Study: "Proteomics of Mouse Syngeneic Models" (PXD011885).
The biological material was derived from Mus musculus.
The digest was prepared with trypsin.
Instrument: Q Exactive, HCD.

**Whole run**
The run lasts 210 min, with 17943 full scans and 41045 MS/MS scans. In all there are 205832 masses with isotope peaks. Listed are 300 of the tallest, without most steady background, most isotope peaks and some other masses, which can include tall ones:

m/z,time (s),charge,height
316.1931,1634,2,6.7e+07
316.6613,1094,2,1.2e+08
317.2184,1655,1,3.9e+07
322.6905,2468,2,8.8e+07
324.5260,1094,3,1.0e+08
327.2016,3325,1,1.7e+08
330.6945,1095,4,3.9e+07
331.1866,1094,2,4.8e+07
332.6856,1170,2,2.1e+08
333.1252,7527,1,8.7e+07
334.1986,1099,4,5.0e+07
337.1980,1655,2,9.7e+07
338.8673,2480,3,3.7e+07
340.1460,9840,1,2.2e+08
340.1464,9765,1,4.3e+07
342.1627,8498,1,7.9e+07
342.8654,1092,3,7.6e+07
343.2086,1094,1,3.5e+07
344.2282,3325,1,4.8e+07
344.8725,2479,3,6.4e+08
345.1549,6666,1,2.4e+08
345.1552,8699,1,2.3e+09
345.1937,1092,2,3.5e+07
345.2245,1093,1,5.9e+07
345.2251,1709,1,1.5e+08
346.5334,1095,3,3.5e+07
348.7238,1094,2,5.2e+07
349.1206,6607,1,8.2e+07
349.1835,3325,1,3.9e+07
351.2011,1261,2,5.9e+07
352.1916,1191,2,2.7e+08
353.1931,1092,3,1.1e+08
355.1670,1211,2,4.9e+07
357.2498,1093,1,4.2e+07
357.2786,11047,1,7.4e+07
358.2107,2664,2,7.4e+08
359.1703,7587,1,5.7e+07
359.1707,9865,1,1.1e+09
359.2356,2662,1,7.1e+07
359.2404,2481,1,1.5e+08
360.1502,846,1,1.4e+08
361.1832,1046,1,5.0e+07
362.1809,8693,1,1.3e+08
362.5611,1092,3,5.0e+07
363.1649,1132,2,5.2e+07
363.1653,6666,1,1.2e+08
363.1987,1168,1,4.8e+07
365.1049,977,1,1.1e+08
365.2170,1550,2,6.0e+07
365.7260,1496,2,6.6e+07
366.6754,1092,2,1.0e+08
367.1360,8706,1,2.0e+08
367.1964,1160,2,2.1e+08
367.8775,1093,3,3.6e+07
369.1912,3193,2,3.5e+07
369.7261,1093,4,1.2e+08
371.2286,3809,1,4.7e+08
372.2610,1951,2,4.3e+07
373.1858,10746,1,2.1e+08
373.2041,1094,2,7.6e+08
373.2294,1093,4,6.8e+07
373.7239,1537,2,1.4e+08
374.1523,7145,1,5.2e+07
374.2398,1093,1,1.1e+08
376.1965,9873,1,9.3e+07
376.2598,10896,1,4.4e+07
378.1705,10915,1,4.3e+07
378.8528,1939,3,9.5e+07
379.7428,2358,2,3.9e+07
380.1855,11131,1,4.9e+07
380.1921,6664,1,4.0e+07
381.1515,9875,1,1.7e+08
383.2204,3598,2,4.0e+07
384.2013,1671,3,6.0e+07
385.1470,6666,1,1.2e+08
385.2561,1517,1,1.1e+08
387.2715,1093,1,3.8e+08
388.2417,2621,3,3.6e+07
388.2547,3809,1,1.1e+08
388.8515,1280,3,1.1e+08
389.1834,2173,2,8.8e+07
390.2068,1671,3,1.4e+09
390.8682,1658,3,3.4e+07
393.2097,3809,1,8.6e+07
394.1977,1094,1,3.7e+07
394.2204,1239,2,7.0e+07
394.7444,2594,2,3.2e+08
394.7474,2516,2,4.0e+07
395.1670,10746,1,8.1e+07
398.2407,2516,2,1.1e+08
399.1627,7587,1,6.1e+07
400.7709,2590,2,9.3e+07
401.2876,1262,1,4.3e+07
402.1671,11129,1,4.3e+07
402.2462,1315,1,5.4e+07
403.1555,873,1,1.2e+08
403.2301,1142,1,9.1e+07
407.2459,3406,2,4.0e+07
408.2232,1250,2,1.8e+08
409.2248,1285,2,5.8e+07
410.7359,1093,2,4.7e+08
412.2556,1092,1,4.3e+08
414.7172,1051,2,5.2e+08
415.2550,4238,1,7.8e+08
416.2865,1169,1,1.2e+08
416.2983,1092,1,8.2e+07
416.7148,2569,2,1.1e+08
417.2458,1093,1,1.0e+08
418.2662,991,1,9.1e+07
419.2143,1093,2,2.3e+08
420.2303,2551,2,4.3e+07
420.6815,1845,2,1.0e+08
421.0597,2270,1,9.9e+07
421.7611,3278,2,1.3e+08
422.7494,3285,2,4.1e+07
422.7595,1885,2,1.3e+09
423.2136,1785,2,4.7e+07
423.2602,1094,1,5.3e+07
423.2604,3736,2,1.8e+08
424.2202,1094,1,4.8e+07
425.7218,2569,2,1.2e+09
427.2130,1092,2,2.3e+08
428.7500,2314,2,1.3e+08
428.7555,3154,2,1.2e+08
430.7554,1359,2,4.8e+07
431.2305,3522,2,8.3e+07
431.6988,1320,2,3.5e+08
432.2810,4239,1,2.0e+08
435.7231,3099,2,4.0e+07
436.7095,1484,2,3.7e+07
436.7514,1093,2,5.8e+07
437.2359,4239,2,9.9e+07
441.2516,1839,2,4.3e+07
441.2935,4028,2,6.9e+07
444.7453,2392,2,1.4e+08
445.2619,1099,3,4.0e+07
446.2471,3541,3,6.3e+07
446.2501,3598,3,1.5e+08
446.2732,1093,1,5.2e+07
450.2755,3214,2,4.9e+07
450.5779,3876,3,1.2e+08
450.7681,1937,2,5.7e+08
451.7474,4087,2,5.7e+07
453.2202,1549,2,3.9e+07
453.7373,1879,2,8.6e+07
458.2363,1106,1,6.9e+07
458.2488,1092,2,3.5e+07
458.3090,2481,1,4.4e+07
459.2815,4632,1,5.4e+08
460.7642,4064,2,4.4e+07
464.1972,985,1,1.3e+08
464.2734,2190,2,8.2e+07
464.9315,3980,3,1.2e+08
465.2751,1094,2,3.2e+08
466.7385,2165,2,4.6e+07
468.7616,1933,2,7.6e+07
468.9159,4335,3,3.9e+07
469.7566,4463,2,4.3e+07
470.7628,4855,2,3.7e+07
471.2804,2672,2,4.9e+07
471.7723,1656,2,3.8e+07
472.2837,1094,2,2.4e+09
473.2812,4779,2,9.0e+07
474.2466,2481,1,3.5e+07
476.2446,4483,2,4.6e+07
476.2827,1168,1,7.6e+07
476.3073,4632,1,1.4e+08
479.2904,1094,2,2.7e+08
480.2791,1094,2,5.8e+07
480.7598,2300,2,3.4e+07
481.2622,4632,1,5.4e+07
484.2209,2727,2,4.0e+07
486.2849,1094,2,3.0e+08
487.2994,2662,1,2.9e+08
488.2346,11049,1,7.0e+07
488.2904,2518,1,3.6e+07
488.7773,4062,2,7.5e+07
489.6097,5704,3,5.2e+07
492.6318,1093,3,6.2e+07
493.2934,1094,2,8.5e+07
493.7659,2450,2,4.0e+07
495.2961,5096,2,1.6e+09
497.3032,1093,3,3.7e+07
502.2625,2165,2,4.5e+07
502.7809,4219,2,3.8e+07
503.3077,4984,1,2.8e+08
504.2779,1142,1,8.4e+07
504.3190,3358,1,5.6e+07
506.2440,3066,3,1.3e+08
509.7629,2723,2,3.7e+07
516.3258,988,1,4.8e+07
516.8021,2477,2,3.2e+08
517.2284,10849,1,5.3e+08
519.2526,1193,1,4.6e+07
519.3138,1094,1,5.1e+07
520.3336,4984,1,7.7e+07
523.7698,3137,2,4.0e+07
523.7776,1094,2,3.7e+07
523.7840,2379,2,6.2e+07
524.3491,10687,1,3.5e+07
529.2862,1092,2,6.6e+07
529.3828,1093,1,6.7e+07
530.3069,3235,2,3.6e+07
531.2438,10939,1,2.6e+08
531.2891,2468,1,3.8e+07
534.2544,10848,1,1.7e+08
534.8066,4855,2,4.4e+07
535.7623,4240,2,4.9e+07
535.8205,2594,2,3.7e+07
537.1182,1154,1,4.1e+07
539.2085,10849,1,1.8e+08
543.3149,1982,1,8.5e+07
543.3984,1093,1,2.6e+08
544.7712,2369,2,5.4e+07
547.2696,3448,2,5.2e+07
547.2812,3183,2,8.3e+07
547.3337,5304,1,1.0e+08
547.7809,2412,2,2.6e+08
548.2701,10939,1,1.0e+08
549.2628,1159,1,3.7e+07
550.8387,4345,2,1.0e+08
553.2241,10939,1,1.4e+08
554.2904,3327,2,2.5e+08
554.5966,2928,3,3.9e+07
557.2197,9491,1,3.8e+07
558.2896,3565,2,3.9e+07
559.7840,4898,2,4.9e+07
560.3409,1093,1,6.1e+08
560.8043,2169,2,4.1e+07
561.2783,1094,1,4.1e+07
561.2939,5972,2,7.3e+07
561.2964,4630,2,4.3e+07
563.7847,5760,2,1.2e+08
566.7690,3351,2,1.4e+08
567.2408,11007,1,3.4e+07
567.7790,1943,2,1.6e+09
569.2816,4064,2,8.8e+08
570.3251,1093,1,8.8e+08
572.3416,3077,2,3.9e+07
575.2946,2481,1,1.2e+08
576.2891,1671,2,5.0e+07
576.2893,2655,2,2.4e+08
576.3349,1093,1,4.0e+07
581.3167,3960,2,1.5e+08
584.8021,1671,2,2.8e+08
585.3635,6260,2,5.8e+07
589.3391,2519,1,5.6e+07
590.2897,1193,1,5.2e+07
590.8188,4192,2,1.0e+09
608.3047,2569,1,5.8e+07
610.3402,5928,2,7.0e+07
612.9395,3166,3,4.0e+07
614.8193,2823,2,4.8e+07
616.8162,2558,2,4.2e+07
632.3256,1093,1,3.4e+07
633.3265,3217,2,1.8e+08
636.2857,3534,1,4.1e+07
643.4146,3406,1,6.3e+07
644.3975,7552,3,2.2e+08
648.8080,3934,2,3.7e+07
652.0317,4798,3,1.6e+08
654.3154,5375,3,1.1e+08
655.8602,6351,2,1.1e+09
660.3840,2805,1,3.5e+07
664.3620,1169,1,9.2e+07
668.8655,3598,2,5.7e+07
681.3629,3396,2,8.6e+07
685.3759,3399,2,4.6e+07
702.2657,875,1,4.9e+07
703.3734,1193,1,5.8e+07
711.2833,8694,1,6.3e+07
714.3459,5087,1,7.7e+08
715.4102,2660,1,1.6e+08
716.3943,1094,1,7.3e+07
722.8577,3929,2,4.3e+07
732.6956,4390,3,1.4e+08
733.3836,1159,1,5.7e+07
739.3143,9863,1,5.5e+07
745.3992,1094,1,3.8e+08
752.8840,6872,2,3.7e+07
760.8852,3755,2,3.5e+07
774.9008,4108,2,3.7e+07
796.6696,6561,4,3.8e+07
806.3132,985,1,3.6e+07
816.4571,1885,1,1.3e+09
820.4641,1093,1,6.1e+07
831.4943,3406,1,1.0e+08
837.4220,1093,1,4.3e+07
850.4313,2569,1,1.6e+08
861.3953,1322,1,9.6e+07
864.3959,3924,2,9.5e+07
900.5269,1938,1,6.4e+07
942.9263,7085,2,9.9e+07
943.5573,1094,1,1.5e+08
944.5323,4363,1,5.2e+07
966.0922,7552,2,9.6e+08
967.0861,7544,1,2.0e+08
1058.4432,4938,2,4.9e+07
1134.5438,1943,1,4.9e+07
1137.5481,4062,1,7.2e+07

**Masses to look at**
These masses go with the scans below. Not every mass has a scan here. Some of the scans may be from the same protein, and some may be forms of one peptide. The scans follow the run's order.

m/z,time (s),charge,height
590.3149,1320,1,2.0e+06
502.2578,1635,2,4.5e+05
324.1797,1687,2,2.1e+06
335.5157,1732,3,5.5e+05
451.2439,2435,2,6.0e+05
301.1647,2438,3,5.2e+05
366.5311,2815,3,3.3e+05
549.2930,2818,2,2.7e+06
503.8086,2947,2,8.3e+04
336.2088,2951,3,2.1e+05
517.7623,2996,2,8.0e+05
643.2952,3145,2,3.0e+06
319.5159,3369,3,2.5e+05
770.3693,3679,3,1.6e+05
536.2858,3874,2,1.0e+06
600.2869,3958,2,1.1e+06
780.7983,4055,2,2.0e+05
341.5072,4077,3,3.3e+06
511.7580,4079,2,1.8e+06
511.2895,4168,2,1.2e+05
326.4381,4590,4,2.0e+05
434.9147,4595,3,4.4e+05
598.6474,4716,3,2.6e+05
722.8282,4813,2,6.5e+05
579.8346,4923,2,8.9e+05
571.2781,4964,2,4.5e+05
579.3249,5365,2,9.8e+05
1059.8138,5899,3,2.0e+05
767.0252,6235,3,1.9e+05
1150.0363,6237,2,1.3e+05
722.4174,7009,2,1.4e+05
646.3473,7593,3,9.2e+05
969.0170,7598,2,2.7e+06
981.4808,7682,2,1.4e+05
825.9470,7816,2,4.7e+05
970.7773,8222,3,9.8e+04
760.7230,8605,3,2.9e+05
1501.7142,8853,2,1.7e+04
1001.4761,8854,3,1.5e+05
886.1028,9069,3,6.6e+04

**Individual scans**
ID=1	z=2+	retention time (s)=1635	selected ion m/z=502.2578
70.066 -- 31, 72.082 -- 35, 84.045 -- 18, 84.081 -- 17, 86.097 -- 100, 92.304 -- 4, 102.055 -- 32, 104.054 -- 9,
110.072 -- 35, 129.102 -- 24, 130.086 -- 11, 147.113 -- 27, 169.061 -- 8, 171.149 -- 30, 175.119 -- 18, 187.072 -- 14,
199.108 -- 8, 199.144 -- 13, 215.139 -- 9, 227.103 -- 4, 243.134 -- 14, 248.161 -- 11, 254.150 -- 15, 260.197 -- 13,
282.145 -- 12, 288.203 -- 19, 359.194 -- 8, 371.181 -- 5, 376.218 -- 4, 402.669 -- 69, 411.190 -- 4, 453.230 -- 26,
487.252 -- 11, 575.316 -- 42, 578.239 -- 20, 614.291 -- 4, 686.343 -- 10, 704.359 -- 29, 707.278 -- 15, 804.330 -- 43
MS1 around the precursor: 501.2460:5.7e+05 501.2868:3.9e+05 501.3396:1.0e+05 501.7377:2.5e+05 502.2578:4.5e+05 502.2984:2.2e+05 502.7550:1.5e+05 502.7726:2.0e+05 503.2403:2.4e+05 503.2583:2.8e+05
Rank 1: EGLEAQQTK - confident, 99%
Peak identities: 147.113 [y1] | 248.161 [y2] | 376.218 [y3] | 575.316 [y5] | 704.359 [y6] | 187.072 [b2] | 129.102 [y1-H2O] | 130.086 [y1-NH3] | 359.194 [y3-NH3] | 487.252 [y4-NH3] | 686.343 [y6-H2O] | 169.061 [b2-H2O] | 282.145 [b3-H2O] | 411.190 [b4-H2O] | 102.055 [a1] | 84.045 [Imm-E-H2O] | 84.081 [Imm-K-NH3] | 86.097 [Imm-L/I]

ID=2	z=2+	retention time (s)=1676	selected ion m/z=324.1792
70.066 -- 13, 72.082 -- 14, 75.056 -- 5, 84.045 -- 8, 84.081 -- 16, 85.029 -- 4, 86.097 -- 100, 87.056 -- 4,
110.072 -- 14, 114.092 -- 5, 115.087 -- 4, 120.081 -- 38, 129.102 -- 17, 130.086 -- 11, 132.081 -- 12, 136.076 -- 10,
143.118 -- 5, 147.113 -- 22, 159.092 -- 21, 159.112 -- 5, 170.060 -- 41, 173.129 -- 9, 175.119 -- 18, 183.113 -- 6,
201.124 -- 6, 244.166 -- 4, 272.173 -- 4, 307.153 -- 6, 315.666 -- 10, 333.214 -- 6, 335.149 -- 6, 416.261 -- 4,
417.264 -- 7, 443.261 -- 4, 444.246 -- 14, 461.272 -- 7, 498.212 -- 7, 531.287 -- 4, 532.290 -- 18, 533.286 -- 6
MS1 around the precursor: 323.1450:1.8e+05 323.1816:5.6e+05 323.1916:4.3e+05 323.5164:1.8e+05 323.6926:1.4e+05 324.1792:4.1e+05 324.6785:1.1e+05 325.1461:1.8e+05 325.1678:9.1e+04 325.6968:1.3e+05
Rank 1: AAFGPGK - possible, 60%
Peak identities: 147.113 [y1] | 129.102 [y1-H2O] | 130.086 [y1-NH3] | 115.087 [a2] | 315.666 [precursor-NH3++] | 70.066 [Imm-P] | 84.081 [Imm-K-NH3] | 120.081 [Imm-F]

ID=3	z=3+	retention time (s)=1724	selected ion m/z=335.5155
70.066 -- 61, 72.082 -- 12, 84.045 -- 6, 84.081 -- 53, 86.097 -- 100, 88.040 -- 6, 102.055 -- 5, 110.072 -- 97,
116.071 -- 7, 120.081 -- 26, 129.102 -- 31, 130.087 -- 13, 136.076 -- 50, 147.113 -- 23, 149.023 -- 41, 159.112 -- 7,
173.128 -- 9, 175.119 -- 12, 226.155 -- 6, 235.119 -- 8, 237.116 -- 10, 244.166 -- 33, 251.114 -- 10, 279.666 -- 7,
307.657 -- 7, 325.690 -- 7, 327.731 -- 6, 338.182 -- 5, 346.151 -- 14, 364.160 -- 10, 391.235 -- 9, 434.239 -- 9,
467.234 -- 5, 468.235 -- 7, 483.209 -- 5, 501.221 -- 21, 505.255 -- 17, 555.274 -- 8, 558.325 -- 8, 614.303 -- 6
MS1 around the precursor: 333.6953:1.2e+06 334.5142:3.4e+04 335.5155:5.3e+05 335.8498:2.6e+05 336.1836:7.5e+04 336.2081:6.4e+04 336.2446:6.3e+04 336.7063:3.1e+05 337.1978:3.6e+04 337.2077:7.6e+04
Rank 1: HPEHIFPK - confident, 99%
Peak identities: 147.113 [y1] | 244.166 [y2] | 391.235 [y3] | 434.239 [y7++] | 235.119 [b2] | 364.160 [b3] | 501.221 [b4] | 251.114 [b4++] | 614.303 [b5] | 307.657 [b5++] | 129.102 [y1-H2O] | 130.087 [y1-NH3] | 226.155 [y2-H2O] | 346.151 [b3-H2O] | 483.209 [b4-H2O] | 70.066 [Imm-P] | 84.045 [Imm-E-H2O] | 84.081 [Imm-K-NH3] | 86.097 [Imm-L/I] | 102.055 [Imm-E] | 110.072 [Imm-H] | 120.081 [Imm-F]

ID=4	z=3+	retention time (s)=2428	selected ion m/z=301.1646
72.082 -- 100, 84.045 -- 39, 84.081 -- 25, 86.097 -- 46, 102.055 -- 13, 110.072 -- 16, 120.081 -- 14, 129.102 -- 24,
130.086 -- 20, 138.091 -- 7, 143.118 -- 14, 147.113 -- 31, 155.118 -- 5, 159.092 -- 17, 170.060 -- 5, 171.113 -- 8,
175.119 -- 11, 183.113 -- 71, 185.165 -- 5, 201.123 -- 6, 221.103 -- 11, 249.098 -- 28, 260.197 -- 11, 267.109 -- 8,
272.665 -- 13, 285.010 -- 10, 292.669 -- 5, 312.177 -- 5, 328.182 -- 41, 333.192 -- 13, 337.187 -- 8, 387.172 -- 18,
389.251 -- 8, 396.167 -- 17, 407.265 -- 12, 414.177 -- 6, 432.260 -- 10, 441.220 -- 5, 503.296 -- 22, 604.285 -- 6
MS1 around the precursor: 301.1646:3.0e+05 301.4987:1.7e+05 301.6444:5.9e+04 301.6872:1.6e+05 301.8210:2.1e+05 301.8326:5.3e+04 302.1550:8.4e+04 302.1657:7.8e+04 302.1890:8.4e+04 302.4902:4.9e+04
Rank 1: EVEHFLK - confident, 99%
Peak identities: 147.113 [y1] | 260.197 [y2] | 407.265 [y3] | 272.665 [y4++] | 337.187 [y5++] | 129.102 [y1-H2O] | 130.086 [y1-NH3] | 328.182 [y5-H2O++] | 102.055 [a1] | 201.123 [a2] | 249.098 [internal EH-H2O] | 267.109 [internal EH] | 396.167 [internal EHF-H2O] | 414.177 [internal EHF] | 72.082 [Imm-V] | 84.045 [Imm-E-H2O] | 84.081 [Imm-K-NH3] | 86.097 [Imm-L/I] | 110.072 [Imm-H] | 120.081 [Imm-F]

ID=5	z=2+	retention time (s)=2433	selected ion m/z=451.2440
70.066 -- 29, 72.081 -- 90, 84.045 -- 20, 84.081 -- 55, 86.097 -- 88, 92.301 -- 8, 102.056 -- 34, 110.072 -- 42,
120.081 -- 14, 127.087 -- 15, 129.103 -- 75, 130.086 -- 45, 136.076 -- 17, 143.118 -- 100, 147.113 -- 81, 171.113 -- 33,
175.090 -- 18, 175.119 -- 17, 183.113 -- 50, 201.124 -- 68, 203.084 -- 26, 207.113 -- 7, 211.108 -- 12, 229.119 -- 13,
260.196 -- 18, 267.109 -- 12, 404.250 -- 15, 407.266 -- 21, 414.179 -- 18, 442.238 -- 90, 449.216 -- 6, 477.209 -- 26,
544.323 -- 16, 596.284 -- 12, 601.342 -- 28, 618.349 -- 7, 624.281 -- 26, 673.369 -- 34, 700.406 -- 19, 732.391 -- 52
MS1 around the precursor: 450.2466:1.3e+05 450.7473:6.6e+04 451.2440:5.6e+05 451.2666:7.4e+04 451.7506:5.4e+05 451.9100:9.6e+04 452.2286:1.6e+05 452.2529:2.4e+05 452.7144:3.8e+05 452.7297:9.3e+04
The same neutral mass as scan 4, at another charge and at about the same time. The peaks in common include that scan's y1, y2 and y3.
Rank 1: EVEHFLK - confident, 99%
Peak identities: 147.113 [y1] | 260.196 [y2] | 407.266 [y3] | 544.323 [y4] | 673.369 [y5] | 229.119 [b2] | 129.103 [y1-H2O] | 130.086 [y1-NH3] | 211.108 [b2-H2O] | 477.209 [b4-H2O] | 624.281 [b5-H2O] | 102.056 [a1] | 201.124 [a2] | 442.238 [precursor-H2O++] | 267.109 [internal EH] | 414.179 [internal EHF] | 72.081 [Imm-V] | 84.045 [Imm-E-H2O] | 84.081 [Imm-K-NH3] | 86.097 [Imm-L/I] | 110.072 [Imm-H] | 120.081 [Imm-F]

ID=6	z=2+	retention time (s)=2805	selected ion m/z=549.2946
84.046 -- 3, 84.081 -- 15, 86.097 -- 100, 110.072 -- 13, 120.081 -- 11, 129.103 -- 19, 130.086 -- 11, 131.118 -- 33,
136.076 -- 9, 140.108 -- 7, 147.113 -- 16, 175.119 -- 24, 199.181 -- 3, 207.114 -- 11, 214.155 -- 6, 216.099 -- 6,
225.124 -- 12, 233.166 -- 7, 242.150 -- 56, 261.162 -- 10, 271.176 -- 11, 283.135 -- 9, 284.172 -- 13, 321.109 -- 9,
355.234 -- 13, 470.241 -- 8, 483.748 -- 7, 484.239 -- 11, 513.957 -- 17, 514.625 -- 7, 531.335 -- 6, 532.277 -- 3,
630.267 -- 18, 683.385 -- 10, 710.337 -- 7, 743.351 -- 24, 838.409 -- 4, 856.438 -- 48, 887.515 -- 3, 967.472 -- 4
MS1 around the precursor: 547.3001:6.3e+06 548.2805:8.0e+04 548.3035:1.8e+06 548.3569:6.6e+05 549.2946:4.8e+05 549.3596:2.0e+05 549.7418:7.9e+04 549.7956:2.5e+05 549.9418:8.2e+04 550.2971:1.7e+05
Rank 1: LQLLC(+57.02)GEHK - confident, 99%
Peak identities: 147.113 [y1] | 284.172 [y2] | 470.241 [y4] | 630.267 [y5] | 743.351 [y6] | 856.438 [y7] | 242.150 [b2] | 355.234 [b3] | 129.103 [y1-H2O] | 130.086 [y1-NH3] | 967.472 [y8-NH3] | 483.748 [y8-H2O++] | 484.239 [y8-NH3++] | 225.124 [b2-NH3] | 214.155 [a2] | 84.046 [Imm-E-H2O] | 84.081 [Imm-K-NH3] | 86.097 [Imm-L/I] | 110.072 [Imm-H]

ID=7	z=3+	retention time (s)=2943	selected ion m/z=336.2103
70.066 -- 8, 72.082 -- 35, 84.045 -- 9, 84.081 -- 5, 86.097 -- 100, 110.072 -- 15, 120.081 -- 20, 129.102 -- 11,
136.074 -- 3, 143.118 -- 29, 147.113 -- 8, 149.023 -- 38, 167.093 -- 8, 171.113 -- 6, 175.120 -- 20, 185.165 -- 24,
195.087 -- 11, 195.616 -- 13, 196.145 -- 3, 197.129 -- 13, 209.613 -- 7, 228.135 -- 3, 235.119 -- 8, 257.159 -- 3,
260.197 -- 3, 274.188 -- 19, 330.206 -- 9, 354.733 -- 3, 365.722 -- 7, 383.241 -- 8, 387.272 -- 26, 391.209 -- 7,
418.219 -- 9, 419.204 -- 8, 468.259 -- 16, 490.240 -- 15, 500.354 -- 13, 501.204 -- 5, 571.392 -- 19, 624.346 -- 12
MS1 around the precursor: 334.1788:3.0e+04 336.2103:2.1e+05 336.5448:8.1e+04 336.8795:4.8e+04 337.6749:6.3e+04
Rank 1: QLGHALLVR - confident, 99%
Peak identities: 175.120 [y1] | 274.188 [y2] | 387.272 [y3] | 500.354 [y4] | 571.392 [y5] | 354.733 [y6++] | 383.241 [y7++] | 257.159 [y2-NH3] | 418.219 [b4-H2O] | 419.204 [b4-NH3] | 209.613 [b4-H2O++] | 490.240 [b5-NH3] | 330.206 [precursor-H2O+++] | 143.118 [internal LG-CO] | 167.093 [internal GH-CO] | 171.113 [internal LG] | 195.087 [internal GH] | 72.082 [Imm-V] | 84.045 [Imm-Q-NH3] | 86.097 [Imm-L/I] | 110.072 [Imm-H]

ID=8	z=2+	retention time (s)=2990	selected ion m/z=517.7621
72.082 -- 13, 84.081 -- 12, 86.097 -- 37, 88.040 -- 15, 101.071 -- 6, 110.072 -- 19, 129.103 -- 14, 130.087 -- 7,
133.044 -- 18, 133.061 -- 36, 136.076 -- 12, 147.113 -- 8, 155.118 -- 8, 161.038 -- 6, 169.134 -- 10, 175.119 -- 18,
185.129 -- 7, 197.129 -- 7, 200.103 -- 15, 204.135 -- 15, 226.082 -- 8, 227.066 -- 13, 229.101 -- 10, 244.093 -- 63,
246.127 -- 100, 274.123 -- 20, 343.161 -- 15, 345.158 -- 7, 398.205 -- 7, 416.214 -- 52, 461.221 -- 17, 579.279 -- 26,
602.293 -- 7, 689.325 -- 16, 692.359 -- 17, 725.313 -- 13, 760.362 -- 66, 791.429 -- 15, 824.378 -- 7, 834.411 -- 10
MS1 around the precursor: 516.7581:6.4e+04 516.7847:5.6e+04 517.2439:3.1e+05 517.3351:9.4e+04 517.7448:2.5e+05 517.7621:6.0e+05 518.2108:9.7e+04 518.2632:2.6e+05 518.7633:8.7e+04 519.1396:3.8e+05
Rank 1: DQVIYPDGK - confident, 99%
Peak identities: 147.113 [y1] | 204.135 [y2] | 416.214 [y4] | 579.279 [y5] | 692.359 [y6] | 791.429 [y7] | 244.093 [b2] | 343.161 [b3] | 129.103 [y1-H2O] | 130.087 [y1-NH3] | 398.205 [y4-H2O] | 226.082 [b2-H2O] | 227.066 [b2-NH3] | 88.040 [a1] | 72.082 [Imm-V] | 84.081 [Imm-K-NH3] | 86.097 [Imm-L/I] | 101.071 [Imm-Q] | 136.076 [Imm-Y]
Likely co-fragmented peptide: C(+57.02)IASTYYR/2 at m/z 517.24, with 175.119 [y1] | 274.123 [b2] | 345.158 [b3] | 602.293 [y4] | 689.325 [y5] | 760.362 [y6]

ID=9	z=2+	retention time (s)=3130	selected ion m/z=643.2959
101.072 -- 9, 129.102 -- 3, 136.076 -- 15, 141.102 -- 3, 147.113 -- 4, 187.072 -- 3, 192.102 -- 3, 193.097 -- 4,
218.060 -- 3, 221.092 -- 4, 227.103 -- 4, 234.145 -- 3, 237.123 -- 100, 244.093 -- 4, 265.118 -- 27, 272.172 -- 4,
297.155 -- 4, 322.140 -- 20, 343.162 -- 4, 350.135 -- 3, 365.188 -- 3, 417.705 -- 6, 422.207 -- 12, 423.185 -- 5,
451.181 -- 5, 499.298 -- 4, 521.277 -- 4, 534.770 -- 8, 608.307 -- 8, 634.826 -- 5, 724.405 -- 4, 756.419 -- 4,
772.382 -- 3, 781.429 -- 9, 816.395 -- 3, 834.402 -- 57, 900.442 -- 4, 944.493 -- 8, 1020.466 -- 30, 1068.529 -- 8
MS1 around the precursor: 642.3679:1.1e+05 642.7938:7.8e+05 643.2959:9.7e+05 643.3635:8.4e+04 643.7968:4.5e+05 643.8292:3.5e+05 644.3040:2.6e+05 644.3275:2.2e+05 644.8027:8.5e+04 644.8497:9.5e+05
Rank 1: TYGEPESVGMSK via the M+1 peak - probable, 90%
Peak identities: 147.113 [y1] | 234.145 [y2] | 365.188 [y3] | 422.207 [y4] | 521.277 [y5] | 608.307 [y6] | 834.402 [y8] | 417.705 [y8++] | 1020.466 [y10] | 265.118 [b2] | 322.140 [b3] | 451.181 [b4] | 129.102 [y1-H2O] | 816.395 [y8-H2O] | 237.123 [a2] | 423.185 [a4] | 187.072 [internal GE] | 193.097 [internal YG-CO] | 221.092 [internal YG] | 227.103 [internal EP] | 350.135 [internal YGE] | 136.076 [Imm-Y]

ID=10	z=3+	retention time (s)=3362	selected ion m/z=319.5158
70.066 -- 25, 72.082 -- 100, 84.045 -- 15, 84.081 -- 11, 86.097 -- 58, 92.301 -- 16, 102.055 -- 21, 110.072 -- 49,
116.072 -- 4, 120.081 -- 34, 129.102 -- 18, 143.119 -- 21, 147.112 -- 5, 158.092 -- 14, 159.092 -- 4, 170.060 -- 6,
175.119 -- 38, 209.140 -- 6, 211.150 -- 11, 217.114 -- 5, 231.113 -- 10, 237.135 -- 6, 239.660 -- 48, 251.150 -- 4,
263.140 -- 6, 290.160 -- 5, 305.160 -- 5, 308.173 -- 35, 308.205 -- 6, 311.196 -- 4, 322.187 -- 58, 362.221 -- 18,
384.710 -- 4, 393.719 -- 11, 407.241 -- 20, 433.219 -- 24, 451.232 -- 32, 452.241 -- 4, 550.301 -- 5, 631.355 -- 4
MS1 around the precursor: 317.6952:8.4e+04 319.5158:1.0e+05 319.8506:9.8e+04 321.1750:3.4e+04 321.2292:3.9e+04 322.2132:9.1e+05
Rank 1: GLHVVEFR - confident, 99%
Peak identities: 175.119 [y1] | 322.187 [y2] | 451.232 [y3] | 550.301 [y4] | 393.719 [y6++] | 308.173 [b3] | 407.241 [b4] | 158.092 [y1-NH3] | 305.160 [y2-NH3] | 433.219 [y3-H2O] | 217.114 [y3-H2O++] | 631.355 [y5-H2O] | 384.710 [y6-H2O++] | 290.160 [b3-H2O] | 143.119 [a2] | 209.140 [internal HV-CO] | 237.135 [internal HV] | 251.150 [internal LH] | 72.082 [Imm-V] | 84.045 [Imm-E-H2O] | 86.097 [Imm-L/I] | 102.055 [Imm-E] | 110.072 [Imm-H] | 120.081 [Imm-F]

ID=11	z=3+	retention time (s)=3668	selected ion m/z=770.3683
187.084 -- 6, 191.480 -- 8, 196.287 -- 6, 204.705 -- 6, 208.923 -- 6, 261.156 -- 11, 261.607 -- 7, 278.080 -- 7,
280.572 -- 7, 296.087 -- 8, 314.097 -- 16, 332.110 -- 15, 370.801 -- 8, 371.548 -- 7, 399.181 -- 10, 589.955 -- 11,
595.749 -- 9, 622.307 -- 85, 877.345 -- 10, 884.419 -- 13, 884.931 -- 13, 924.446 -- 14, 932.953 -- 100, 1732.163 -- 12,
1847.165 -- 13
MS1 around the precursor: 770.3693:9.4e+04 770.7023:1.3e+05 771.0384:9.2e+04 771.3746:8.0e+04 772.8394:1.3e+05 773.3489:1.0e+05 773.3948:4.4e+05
Rank 1: EDSLPPEEAREPSGESPIQNK - possible, 60%
Peak identities: 261.156 [y2] | 884.419 [y16++] | 932.953 [y17++] | 332.110 [b3] | 924.446 [y17-NH3++] | 314.097 [b3-H2O]

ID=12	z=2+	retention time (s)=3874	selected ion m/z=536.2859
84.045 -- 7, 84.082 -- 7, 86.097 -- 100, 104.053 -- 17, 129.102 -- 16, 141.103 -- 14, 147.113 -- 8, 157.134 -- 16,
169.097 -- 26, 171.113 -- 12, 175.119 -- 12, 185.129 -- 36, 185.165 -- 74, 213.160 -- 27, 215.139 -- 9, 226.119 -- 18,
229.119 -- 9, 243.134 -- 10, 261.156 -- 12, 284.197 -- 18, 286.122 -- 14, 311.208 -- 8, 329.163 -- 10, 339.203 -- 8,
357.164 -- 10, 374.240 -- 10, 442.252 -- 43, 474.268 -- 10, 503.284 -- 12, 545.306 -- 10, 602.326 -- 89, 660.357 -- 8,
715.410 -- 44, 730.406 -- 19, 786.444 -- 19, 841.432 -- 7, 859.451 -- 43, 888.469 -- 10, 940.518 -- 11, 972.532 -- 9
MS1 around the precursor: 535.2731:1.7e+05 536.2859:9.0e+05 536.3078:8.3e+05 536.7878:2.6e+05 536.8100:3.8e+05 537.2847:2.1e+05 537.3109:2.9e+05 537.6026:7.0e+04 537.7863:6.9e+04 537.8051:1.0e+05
Rank 1: MGPALGAGIER - confident, 99%
Peak identities: 175.119 [y1] | 474.268 [y4] | 545.306 [y5] | 602.326 [y6] | 715.410 [y7] | 786.444 [y8] | 442.252 [y9++] | 940.518 [y10] | 286.122 [b3] | 357.164 [b4] | 329.163 [a4] | 141.103 [internal PA-CO] | 157.134 [internal AL-CO] | 169.097 [internal PA] | 171.113 [internal LG] | 185.129 [internal AL] | 215.139 [internal IE-CO] | 226.119 [internal GPA] | 243.134 [internal IE] | 339.203 [internal GPAL] | 84.045 [Imm-E-H2O] | 86.097 [Imm-L/I] | 104.053 [Imm-M]

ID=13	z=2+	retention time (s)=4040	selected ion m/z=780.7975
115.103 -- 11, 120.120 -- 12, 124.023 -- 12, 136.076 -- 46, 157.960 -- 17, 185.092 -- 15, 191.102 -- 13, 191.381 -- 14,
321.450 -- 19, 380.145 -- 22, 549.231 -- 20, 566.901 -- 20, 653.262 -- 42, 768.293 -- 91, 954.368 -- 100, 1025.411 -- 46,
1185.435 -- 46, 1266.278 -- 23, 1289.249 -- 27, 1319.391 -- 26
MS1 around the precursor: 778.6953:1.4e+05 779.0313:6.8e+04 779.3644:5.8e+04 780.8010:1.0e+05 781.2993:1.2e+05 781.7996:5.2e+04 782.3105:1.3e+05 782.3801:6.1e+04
Rank 1: DPYC(+57.02)AWDGSSC(+57.02)SR - probable, 90%
Peak identities: 653.262 [y6] | 768.293 [y7] | 954.368 [y8] | 1025.411 [y9] | 1185.435 [y10] | 185.092 [a2] | 136.076 [Imm-Y]

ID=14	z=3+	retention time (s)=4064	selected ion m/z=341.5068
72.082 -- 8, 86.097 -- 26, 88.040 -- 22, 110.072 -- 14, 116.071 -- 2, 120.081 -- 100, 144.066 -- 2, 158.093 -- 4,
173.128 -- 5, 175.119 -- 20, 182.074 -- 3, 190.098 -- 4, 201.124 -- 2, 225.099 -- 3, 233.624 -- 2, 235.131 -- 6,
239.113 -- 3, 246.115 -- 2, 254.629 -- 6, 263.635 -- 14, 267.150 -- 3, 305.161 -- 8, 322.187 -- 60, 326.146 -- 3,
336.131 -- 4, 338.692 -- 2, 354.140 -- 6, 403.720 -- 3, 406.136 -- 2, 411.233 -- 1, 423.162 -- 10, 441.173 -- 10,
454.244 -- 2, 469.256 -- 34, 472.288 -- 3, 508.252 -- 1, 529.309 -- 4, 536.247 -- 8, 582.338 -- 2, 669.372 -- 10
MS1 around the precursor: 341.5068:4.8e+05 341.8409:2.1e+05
Rank 1: DTHSLFFR - confident, 99%
Peak identities: 175.119 [y1] | 322.187 [y2] | 469.256 [y3] | 235.131 [y3++] | 582.338 [y4] | 669.372 [y5] | 403.720 [y6++] | 454.244 [y7++] | 354.140 [b3] | 441.173 [b4] | 158.093 [y1-NH3] | 305.161 [y2-NH3] | 336.131 [b3-H2O] | 423.162 [b4-H2O] | 536.247 [b5-H2O] | 88.040 [a1] | 326.146 [a3] | 173.128 [internal SL-CO] | 201.124 [internal SL] | 225.099 [internal HS] | 239.113 [internal TH] | 86.097 [Imm-L/I] | 110.072 [Imm-H] | 120.081 [Imm-F]

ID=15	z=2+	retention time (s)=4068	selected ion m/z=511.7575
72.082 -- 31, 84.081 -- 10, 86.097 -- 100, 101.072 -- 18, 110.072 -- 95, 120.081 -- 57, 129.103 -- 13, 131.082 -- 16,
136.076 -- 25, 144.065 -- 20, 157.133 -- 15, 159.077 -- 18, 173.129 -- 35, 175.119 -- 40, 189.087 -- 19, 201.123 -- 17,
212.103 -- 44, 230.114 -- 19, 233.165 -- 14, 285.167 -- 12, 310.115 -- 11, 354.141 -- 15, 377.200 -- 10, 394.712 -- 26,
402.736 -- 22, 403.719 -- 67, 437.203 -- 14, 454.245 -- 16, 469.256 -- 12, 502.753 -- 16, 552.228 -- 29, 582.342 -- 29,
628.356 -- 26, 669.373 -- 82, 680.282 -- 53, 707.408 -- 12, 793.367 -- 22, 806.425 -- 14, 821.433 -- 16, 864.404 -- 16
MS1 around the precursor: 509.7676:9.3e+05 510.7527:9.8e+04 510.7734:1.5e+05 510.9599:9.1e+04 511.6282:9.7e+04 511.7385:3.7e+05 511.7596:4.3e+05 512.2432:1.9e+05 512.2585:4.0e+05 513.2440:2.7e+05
Same neutral mass as scan 14, in a different charge state and at about the same time. The peaks in common include scan 14's b3, y1, y3, y4, y5, y6++ and y7++.
Rank 1: DTHSLFFR - confident, 99%
Peak identities: 175.119 [y1] | 469.256 [y3] | 582.342 [y4] | 669.373 [y5] | 806.425 [y6] | 403.719 [y6++] | 454.245 [y7++] | 354.141 [b3] | 394.712 [y6-H2O++] | 189.087 [a2] | 502.753 [precursor-H2O++] | 173.129 [internal SL-CO] | 201.123 [internal SL] | 86.097 [Imm-L/I] | 110.072 [Imm-H] | 120.081 [Imm-F]

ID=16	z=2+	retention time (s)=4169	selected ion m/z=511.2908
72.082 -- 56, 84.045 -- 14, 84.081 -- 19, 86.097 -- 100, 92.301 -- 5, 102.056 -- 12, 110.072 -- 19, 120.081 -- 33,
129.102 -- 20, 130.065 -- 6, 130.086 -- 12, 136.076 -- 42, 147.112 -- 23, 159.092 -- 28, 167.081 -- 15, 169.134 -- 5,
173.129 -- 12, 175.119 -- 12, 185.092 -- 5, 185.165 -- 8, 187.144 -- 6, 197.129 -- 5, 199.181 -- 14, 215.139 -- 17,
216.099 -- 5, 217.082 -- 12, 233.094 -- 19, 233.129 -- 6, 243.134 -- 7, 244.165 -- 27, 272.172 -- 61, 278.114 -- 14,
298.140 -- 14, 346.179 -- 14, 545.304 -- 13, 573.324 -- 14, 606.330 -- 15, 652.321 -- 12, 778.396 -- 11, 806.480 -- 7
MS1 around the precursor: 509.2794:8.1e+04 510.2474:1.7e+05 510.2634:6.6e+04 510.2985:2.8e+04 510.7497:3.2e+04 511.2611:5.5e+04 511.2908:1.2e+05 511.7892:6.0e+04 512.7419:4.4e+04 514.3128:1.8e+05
Rank 1: NTAFLLTGGK - possible, 60%
Peak identities: 147.112 [y1] | 806.480 [y8] | 216.099 [b2] | 129.102 [y1-H2O] | 130.086 [y1-NH3] | 84.081 [Imm-K-NH3] | 86.097 [Imm-L/I] | 120.081 [Imm-F]

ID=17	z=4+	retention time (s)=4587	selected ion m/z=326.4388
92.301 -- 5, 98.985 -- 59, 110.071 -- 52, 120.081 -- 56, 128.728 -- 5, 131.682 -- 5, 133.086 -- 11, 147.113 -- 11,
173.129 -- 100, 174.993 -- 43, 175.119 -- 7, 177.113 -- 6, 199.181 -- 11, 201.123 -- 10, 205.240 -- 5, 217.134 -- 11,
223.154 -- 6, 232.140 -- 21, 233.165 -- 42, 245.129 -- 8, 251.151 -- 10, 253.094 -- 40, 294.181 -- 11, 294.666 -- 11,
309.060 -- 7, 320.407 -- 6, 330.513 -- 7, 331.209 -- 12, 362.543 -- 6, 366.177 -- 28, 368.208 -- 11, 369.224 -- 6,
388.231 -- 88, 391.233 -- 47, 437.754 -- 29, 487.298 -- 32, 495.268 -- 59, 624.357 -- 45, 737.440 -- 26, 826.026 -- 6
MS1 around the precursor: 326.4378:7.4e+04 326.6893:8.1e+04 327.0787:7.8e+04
Rank 1: SLLDHLHVGVGR - confident, 99%
Peak identities: 175.119 [y1] | 232.140 [y2] | 331.209 [y3] | 388.231 [y4] | 487.298 [y5] | 624.357 [y6] | 737.440 [y7] | 369.224 [y7++] | 437.754 [y8++] | 495.268 [y9++] | 330.513 [y9+++] | 368.208 [y10+++] | 201.123 [b2] | 173.129 [a2] | 223.154 [internal HL-CO] | 251.151 [internal HL] | 253.094 [internal DH] | 366.177 [internal LDH] | 110.071 [Imm-H]

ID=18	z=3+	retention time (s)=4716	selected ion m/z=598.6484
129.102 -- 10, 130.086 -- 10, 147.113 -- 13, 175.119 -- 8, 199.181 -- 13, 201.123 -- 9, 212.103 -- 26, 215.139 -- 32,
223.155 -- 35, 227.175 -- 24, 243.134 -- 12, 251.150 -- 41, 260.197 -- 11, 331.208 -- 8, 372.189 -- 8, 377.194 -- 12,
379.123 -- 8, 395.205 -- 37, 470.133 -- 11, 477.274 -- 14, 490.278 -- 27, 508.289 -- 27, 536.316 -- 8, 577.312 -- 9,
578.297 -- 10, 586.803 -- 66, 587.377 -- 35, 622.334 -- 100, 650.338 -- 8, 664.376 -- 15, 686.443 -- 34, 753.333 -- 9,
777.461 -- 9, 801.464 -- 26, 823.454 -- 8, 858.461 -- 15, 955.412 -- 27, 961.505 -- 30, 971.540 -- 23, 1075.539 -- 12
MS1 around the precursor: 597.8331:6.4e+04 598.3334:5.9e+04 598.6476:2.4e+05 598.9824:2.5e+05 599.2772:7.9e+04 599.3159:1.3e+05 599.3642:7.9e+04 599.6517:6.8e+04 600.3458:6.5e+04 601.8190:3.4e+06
Rank 1: HIGSINPNC(+57.02)DVVEVIK - confident, 99%
Peak identities: 147.113 [y1] | 260.197 [y2] | 587.377 [y5] | 686.443 [y6] | 801.464 [y7] | 961.505 [y8] | 1075.539 [y9] | 586.803 [y10++] | 251.150 [b2] | 395.205 [b4] | 508.289 [b5] | 622.334 [b6] | 129.102 [y1-H2O] | 130.086 [y1-NH3] | 578.297 [y10-NH3++] | 377.194 [b4-H2O] | 490.278 [b5-H2O] | 223.155 [a2] | 201.123 [internal SI] | 212.103 [internal NP] | 372.189 [internal GSIN]

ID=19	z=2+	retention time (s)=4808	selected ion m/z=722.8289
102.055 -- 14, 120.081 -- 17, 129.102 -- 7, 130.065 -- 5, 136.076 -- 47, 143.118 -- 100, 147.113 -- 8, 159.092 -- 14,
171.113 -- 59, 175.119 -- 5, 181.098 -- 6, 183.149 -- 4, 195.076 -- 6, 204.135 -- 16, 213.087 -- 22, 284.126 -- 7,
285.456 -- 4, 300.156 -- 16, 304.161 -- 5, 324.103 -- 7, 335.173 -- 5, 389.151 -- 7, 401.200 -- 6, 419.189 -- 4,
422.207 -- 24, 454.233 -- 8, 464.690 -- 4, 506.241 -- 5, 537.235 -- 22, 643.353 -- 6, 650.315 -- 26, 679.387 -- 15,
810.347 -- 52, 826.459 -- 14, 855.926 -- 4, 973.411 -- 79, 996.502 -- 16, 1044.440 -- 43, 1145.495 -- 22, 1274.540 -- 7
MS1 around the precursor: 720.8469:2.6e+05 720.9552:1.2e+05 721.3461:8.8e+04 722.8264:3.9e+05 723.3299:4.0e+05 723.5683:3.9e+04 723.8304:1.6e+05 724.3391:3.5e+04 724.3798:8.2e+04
Rank 1: GLETAYC(+57.02)IDSMGK - confident, 99%
Peak identities: 147.113 [y1] | 204.135 [y2] | 335.173 [y3] | 422.207 [y4] | 537.235 [y5] | 650.315 [y6] | 810.347 [y7] | 973.411 [y8] | 1044.440 [y9] | 1145.495 [y10] | 1274.540 [y11] | 171.113 [b2] | 300.156 [b3] | 401.200 [b4] | 129.102 [y1-H2O] | 454.233 [b5-H2O] | 143.118 [a2] | 324.103 [internal YC(+57.02)] | 389.151 [internal C(+57.02)ID] | 102.055 [Imm-E] | 136.076 [Imm-Y]

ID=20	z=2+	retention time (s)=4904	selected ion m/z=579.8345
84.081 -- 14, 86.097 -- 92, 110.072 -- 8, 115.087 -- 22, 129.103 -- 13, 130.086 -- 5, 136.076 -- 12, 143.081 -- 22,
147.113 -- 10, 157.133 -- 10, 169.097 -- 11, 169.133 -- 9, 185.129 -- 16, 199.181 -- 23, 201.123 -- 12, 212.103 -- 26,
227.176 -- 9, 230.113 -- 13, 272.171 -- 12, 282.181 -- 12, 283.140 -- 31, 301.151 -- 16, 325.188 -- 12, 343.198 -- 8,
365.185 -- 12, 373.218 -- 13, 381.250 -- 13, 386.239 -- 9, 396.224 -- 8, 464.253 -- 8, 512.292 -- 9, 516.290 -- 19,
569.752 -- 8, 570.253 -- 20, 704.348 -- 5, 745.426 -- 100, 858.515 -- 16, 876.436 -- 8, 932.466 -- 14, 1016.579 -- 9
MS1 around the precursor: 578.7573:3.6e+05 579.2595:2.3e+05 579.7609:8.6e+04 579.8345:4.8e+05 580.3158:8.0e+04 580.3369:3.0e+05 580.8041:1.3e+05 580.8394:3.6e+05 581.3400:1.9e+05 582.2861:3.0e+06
Rank 1: AASALPALVMSK - confident, 99%
Peak identities: 147.113 [y1] | 365.185 [y3] | 464.253 [y4] | 745.426 [y7] | 373.218 [y7++] | 858.515 [y8] | 1016.579 [y10] | 143.081 [b2] | 230.113 [b3] | 301.151 [b4] | 129.103 [y1-H2O] | 130.086 [y1-NH3] | 212.103 [b3-H2O] | 283.140 [b4-H2O] | 396.224 [b5-H2O] | 115.087 [a2] | 157.133 [internal AL-CO] | 169.097 [internal PA] | 185.129 [internal AL] | 282.181 [internal ALP] | 343.198 [internal ASAL] | 381.250 [internal PALV] | 512.292 [internal PALVM] | 84.081 [Imm-K-NH3] | 86.097 [Imm-L/I]

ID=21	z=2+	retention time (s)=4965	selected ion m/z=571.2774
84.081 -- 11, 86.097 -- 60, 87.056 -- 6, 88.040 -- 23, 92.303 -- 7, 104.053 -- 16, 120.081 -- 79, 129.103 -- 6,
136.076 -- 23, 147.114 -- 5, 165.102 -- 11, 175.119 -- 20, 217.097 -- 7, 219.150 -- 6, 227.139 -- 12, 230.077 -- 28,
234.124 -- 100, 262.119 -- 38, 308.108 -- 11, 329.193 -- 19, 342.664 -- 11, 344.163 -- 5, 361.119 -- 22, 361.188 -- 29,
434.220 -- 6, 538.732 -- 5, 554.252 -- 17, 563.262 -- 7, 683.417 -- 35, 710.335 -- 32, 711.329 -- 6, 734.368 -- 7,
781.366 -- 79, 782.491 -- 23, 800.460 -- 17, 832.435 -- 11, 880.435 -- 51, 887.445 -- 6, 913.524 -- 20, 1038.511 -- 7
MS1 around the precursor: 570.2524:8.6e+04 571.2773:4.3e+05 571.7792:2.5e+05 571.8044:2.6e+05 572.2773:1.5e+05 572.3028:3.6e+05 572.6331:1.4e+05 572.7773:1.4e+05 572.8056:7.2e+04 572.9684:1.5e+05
Rank 1: NFVAFEVC(+57.02)R - confident, 99%
Peak identities: 175.119 [y1] | 434.220 [y3] | 563.262 [y4] | 710.335 [y5] | 781.366 [y6] | 880.435 [y7] | 262.119 [b2] | 361.188 [b3] | 344.163 [b3-NH3] | 87.056 [a1] | 234.124 [a2] | 120.081 [Imm-F]

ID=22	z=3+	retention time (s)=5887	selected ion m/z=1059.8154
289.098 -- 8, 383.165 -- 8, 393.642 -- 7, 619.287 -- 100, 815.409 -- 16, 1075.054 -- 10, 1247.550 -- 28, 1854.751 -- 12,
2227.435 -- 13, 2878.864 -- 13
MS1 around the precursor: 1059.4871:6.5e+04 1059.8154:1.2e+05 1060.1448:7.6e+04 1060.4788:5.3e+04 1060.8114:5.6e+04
Rank 1: ITSSGEAAEWEDPDLSLQGSC(+57.02)QPVPSC(+57.02)QK via the M+1 peak - possible, 60%
Peak identities: 619.287 [y5] | 815.409 [y7] | 1247.550 [y11] | 289.098 [internal C(+57.02)Q]

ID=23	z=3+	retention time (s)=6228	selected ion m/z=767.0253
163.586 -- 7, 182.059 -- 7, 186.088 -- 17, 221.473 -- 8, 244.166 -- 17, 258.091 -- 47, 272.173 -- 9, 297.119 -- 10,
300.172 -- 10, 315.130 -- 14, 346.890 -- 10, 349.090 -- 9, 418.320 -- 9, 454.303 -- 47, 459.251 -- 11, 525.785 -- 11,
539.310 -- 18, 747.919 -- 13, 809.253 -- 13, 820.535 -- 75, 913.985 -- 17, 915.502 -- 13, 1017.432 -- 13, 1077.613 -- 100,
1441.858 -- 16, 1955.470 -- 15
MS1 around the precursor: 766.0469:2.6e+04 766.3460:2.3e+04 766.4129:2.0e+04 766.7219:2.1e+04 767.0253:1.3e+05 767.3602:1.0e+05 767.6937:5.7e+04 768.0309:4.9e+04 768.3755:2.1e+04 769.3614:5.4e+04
Rank 1: EC(+57.02)MC(+57.02)EVEGQVPC(+57.02)PGLVPLPK - probable, 90%
Peak identities: 244.166 [y2] | 454.303 [y4] | 820.535 [y8] | 1077.613 [y10] | 539.310 [y10++] | 186.088 [internal GQ] | 258.091 [internal PC(+57.02)] | 297.119 [internal EGQ-H2O] | 315.130 [internal EGQ]

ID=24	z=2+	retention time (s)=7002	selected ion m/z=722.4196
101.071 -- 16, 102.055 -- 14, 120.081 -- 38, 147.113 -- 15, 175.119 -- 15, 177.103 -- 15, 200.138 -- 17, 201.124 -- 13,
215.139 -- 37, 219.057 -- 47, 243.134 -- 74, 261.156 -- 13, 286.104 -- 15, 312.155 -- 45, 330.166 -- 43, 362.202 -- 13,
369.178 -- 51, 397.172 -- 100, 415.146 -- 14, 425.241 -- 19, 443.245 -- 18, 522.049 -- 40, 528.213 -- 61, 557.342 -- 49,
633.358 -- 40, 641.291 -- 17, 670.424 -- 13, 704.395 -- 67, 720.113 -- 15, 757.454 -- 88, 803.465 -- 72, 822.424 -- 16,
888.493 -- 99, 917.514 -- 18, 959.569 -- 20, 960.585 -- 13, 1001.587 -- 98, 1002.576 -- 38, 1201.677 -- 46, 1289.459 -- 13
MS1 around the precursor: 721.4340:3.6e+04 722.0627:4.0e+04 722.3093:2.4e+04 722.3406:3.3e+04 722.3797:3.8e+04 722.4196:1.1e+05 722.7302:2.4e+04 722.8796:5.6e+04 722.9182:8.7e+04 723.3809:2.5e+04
Rank 1: IESILMSLPLTAR - confident, 99%
Peak identities: 175.119 [y1] | 557.342 [y5] | 670.424 [y6] | 757.454 [y7] | 888.493 [y8] | 1001.587 [y9] | 1201.677 [y11] | 243.134 [b2] | 330.166 [b3] | 443.245 [b4] | 312.155 [b3-H2O] | 425.241 [b4-H2O] | 215.139 [a2] | 201.124 [internal SI] | 102.055 [Imm-E]

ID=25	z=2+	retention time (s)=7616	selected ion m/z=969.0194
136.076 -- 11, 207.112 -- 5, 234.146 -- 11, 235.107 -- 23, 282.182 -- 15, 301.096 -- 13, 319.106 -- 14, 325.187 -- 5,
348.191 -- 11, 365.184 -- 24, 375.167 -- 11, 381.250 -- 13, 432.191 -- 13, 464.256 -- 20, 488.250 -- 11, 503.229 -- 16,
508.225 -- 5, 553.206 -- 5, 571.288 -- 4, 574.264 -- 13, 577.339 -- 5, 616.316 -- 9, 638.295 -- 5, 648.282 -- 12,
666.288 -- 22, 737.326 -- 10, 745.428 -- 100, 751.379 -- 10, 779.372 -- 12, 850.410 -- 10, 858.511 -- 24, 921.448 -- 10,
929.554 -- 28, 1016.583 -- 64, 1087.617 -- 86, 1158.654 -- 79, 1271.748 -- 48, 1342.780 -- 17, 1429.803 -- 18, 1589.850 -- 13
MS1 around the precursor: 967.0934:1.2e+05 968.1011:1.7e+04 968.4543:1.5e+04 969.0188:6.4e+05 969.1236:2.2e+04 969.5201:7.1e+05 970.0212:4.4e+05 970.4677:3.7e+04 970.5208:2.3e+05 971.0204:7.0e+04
Compared with scan 20, the neutral mass is about 778.37 Da heavier. Recurring here: that scan's y3, y4, y7, y8 and y10. Moved by the same mass: that scan's b2 to 921.448 (b9 here).
Rank 1: YAIC(+57.02)SALAASALPALVMSK - confident, 99%
Peak identities: 234.146 [y2] | 365.184 [y3] | 464.256 [y4] | 577.339 [y5] | 745.428 [y7] | 858.511 [y8] | 929.554 [y9] | 1016.583 [y10] | 1087.617 [y11] | 1158.654 [y12] | 1271.748 [y13] | 1342.780 [y14] | 1429.803 [y15] | 1589.850 [y16] | 235.107 [b2] | 348.191 [b3] | 508.225 [b4] | 666.288 [b6] | 779.372 [b7] | 850.410 [b8] | 921.448 [b9] | 648.282 [b6-H2O] | 207.112 [a2] | 638.295 [a6] | 751.379 [a7] | 282.182 [internal ALP] | 301.096 [internal C(+57.02)SA-H2O] | 319.106 [internal C(+57.02)SA] | 381.250 [internal PALV] | 432.191 [internal AIC(+57.02)S] | 136.076 [Imm-Y]

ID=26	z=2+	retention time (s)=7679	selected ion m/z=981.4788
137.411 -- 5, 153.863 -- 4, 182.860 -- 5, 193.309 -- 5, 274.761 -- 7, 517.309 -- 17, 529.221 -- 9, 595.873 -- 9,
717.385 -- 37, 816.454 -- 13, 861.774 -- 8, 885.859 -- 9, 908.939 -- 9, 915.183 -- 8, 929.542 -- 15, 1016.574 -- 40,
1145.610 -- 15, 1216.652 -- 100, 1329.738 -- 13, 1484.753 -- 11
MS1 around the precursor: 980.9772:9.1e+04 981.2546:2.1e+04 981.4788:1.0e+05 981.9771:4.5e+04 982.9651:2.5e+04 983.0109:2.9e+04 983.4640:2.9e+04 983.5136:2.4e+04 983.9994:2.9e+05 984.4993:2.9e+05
Rank 1: LLQNC(+57.02)SDDSLNVALPM(+15.99)R - possible, 60%
Peak identities: 816.454 [y7] | 929.542 [y8] | 1016.574 [y9]

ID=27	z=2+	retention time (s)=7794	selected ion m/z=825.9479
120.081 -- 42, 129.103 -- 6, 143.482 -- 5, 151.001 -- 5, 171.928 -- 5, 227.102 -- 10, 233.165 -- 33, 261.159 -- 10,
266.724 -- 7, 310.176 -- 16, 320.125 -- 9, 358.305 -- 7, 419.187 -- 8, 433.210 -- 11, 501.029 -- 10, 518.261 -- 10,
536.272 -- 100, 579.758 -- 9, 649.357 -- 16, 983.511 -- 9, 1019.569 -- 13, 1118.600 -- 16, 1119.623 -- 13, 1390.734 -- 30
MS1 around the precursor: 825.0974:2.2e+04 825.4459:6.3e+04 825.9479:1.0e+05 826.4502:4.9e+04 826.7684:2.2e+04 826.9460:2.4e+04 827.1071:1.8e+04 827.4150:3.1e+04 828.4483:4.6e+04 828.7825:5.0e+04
Rank 1: unidentified

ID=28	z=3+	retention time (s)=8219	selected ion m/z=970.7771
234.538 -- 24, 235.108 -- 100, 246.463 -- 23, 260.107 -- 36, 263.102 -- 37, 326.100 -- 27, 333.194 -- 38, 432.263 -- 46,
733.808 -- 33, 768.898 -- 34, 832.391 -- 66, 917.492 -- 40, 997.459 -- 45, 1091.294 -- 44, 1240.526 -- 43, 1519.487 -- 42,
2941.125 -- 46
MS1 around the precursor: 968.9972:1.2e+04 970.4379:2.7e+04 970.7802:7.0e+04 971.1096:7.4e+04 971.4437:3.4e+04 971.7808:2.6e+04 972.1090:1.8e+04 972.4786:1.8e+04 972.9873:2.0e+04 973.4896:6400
Rank 1: DFMQLINHPNLNTMDEFC(+57.02)EQVWK via the M+1 peak - possible, 55%
Peak identities: 333.194 [y2] | 432.263 [y3] | 1240.526 [y9] | 263.102 [b2] | 235.108 [a2]

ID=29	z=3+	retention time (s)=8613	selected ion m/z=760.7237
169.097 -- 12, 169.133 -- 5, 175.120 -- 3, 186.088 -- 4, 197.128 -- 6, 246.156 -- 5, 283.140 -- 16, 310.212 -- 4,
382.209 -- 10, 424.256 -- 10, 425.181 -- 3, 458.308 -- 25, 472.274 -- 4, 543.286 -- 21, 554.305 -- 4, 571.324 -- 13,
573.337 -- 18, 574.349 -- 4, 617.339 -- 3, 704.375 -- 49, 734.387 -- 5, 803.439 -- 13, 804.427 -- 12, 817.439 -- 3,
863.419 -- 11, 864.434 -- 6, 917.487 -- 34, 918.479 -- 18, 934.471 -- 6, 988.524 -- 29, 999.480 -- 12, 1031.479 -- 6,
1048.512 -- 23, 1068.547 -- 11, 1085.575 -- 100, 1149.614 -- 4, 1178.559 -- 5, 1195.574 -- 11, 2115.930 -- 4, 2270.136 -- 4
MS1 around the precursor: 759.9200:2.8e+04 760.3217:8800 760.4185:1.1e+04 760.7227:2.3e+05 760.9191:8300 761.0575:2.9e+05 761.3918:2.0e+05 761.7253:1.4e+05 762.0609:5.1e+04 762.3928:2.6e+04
Rank 1: unassigned

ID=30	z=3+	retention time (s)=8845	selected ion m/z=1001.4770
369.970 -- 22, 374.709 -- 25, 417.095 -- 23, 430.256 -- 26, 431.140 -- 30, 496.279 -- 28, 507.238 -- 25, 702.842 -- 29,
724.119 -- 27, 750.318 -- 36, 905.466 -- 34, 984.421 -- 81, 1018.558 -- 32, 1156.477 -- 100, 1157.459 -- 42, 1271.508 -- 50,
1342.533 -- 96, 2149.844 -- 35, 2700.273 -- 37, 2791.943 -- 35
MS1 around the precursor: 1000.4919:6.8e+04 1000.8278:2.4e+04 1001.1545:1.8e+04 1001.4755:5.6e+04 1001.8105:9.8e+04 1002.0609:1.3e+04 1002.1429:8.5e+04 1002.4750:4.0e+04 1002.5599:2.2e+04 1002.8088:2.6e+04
Rank 1: LLASEIYDILQSSNLADGDSFNEMNSR - probable, 90%
Peak identities: 507.238 [y4] | 750.318 [y6] | 984.421 [y8] | 1156.477 [y10] | 1271.508 [y11] | 1342.533 [y12] | 905.466 [b8] | 1018.558 [b9] | 496.279 [b5-H2O]

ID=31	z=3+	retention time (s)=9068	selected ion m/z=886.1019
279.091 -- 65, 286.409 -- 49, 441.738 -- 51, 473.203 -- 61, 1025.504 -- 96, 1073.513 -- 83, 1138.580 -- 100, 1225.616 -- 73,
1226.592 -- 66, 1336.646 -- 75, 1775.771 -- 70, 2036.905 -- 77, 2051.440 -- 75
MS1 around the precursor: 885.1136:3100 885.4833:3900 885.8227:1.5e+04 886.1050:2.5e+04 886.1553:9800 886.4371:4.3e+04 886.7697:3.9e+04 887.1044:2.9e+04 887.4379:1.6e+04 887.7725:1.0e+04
Rank 1: TENQISSLEAMVQSIEFTQIEMK - possible, 60%
Peak identities: 1025.504 [y8] | 1138.580 [y9] | 1225.616 [y10] | 473.203 [b4] | 1073.513 [b10] | 1336.646 [y11-NH3]

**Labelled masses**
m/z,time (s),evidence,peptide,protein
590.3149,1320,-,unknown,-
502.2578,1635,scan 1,EGLEAQQTK,Ccdc51
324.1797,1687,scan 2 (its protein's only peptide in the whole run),AAFGPGK (uncertain),"Lgals3bp, if the peptide is right (rests on one peptide)"
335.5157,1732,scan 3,HPEHIFPK,Mrps9
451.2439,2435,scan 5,EVEHFLK,Slc16a3 (or a close relative)
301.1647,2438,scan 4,EVEHFLK,Slc16a3 (or a close relative)
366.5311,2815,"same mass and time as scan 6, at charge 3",LQLLC(+57.02)GEHK,Mtx1
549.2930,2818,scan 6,LQLLC(+57.02)GEHK,Mtx1
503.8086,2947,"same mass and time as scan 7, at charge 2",QLGHALLVR,Itgb7
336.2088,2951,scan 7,QLGHALLVR,Itgb7
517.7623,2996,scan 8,DQVIYPDGK,Abcd3
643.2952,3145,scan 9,TYGEPESVGMSK via the M+1 peak,Emd
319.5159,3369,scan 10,GLHVVEFR,Mrps5
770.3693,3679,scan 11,EDSLPPEEAREPSGESPIQNK (uncertain),"Erlin1, if the peptide is right"
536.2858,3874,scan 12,MGPALGAGIER,Hnrnpm
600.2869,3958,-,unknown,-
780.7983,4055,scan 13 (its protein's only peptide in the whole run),DPYC(+57.02)AWDGSSC(+57.02)SR,Sema3a (rests on one peptide)
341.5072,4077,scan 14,DTHSLFFR,Ddost
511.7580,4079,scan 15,DTHSLFFR,Ddost
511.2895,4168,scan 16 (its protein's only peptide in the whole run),NTAFLLTGGK (uncertain),"MHC H-2K-k protein (Q31173), if the peptide is right (rests on one peptide)"
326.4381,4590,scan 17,SLLDHLHVGVGR,Slc39a14
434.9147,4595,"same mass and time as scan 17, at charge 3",SLLDHLHVGVGR,Slc39a14
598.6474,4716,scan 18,HIGSINPNC(+57.02)DVVEVIK,Pdk1
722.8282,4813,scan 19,GLETAYC(+57.02)IDSMGK,Galnt7
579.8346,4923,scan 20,AASALPALVMSK,Rpl4
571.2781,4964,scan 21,NFVAFEVC(+57.02)R,Uap1l1
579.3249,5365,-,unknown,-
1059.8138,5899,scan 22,ITSSGEAAEWEDPDLSLQGSC(+57.02)QPVPSC(+57.02)QK via the M+1 peak (uncertain),"Itgb7, if the peptide is right"
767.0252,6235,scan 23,EC(+57.02)MC(+57.02)EVEGQVPC(+57.02)PGLVPLPK,Mrps25
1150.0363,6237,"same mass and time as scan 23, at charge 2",EC(+57.02)MC(+57.02)EVEGQVPC(+57.02)PGLVPLPK,Mrps25
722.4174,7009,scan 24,IESILMSLPLTAR,Cpox
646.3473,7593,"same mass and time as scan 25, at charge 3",YAIC(+57.02)SALAASALPALVMSK,Rpl4
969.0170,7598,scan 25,YAIC(+57.02)SALAASALPALVMSK,Rpl4
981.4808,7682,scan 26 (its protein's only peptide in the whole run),LLQNC(+57.02)SDDSLNVALPM(+15.99)R (uncertain),"Ube3c, if the peptide is right (rests on one peptide)"
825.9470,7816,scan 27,unknown,-
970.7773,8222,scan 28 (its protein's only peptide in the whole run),DFMQLINHPNLNTMDEFC(+57.02)EQVWK via the M+1 peak (uncertain),"Sema3a, if the peptide is right (rests on one peptide)"
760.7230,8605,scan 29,unknown,-
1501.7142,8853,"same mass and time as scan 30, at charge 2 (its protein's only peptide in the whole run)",LLASEIYDILQSSNLADGDSFNEMNSR,Armc1 (rests on one peptide)
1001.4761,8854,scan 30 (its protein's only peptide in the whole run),LLASEIYDILQSSNLADGDSFNEMNSR,Armc1 (rests on one peptide)
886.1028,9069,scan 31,TENQISSLEAMVQSIEFTQIEMK (uncertain),"Chmp6, if the peptide is right"

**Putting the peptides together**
- Scans 20 and 25: 2 peptides of Large ribosomal subunit protein uL4 (Rpl4, Q9D8E6). These scans cover residues 122-140 of its 419 residues.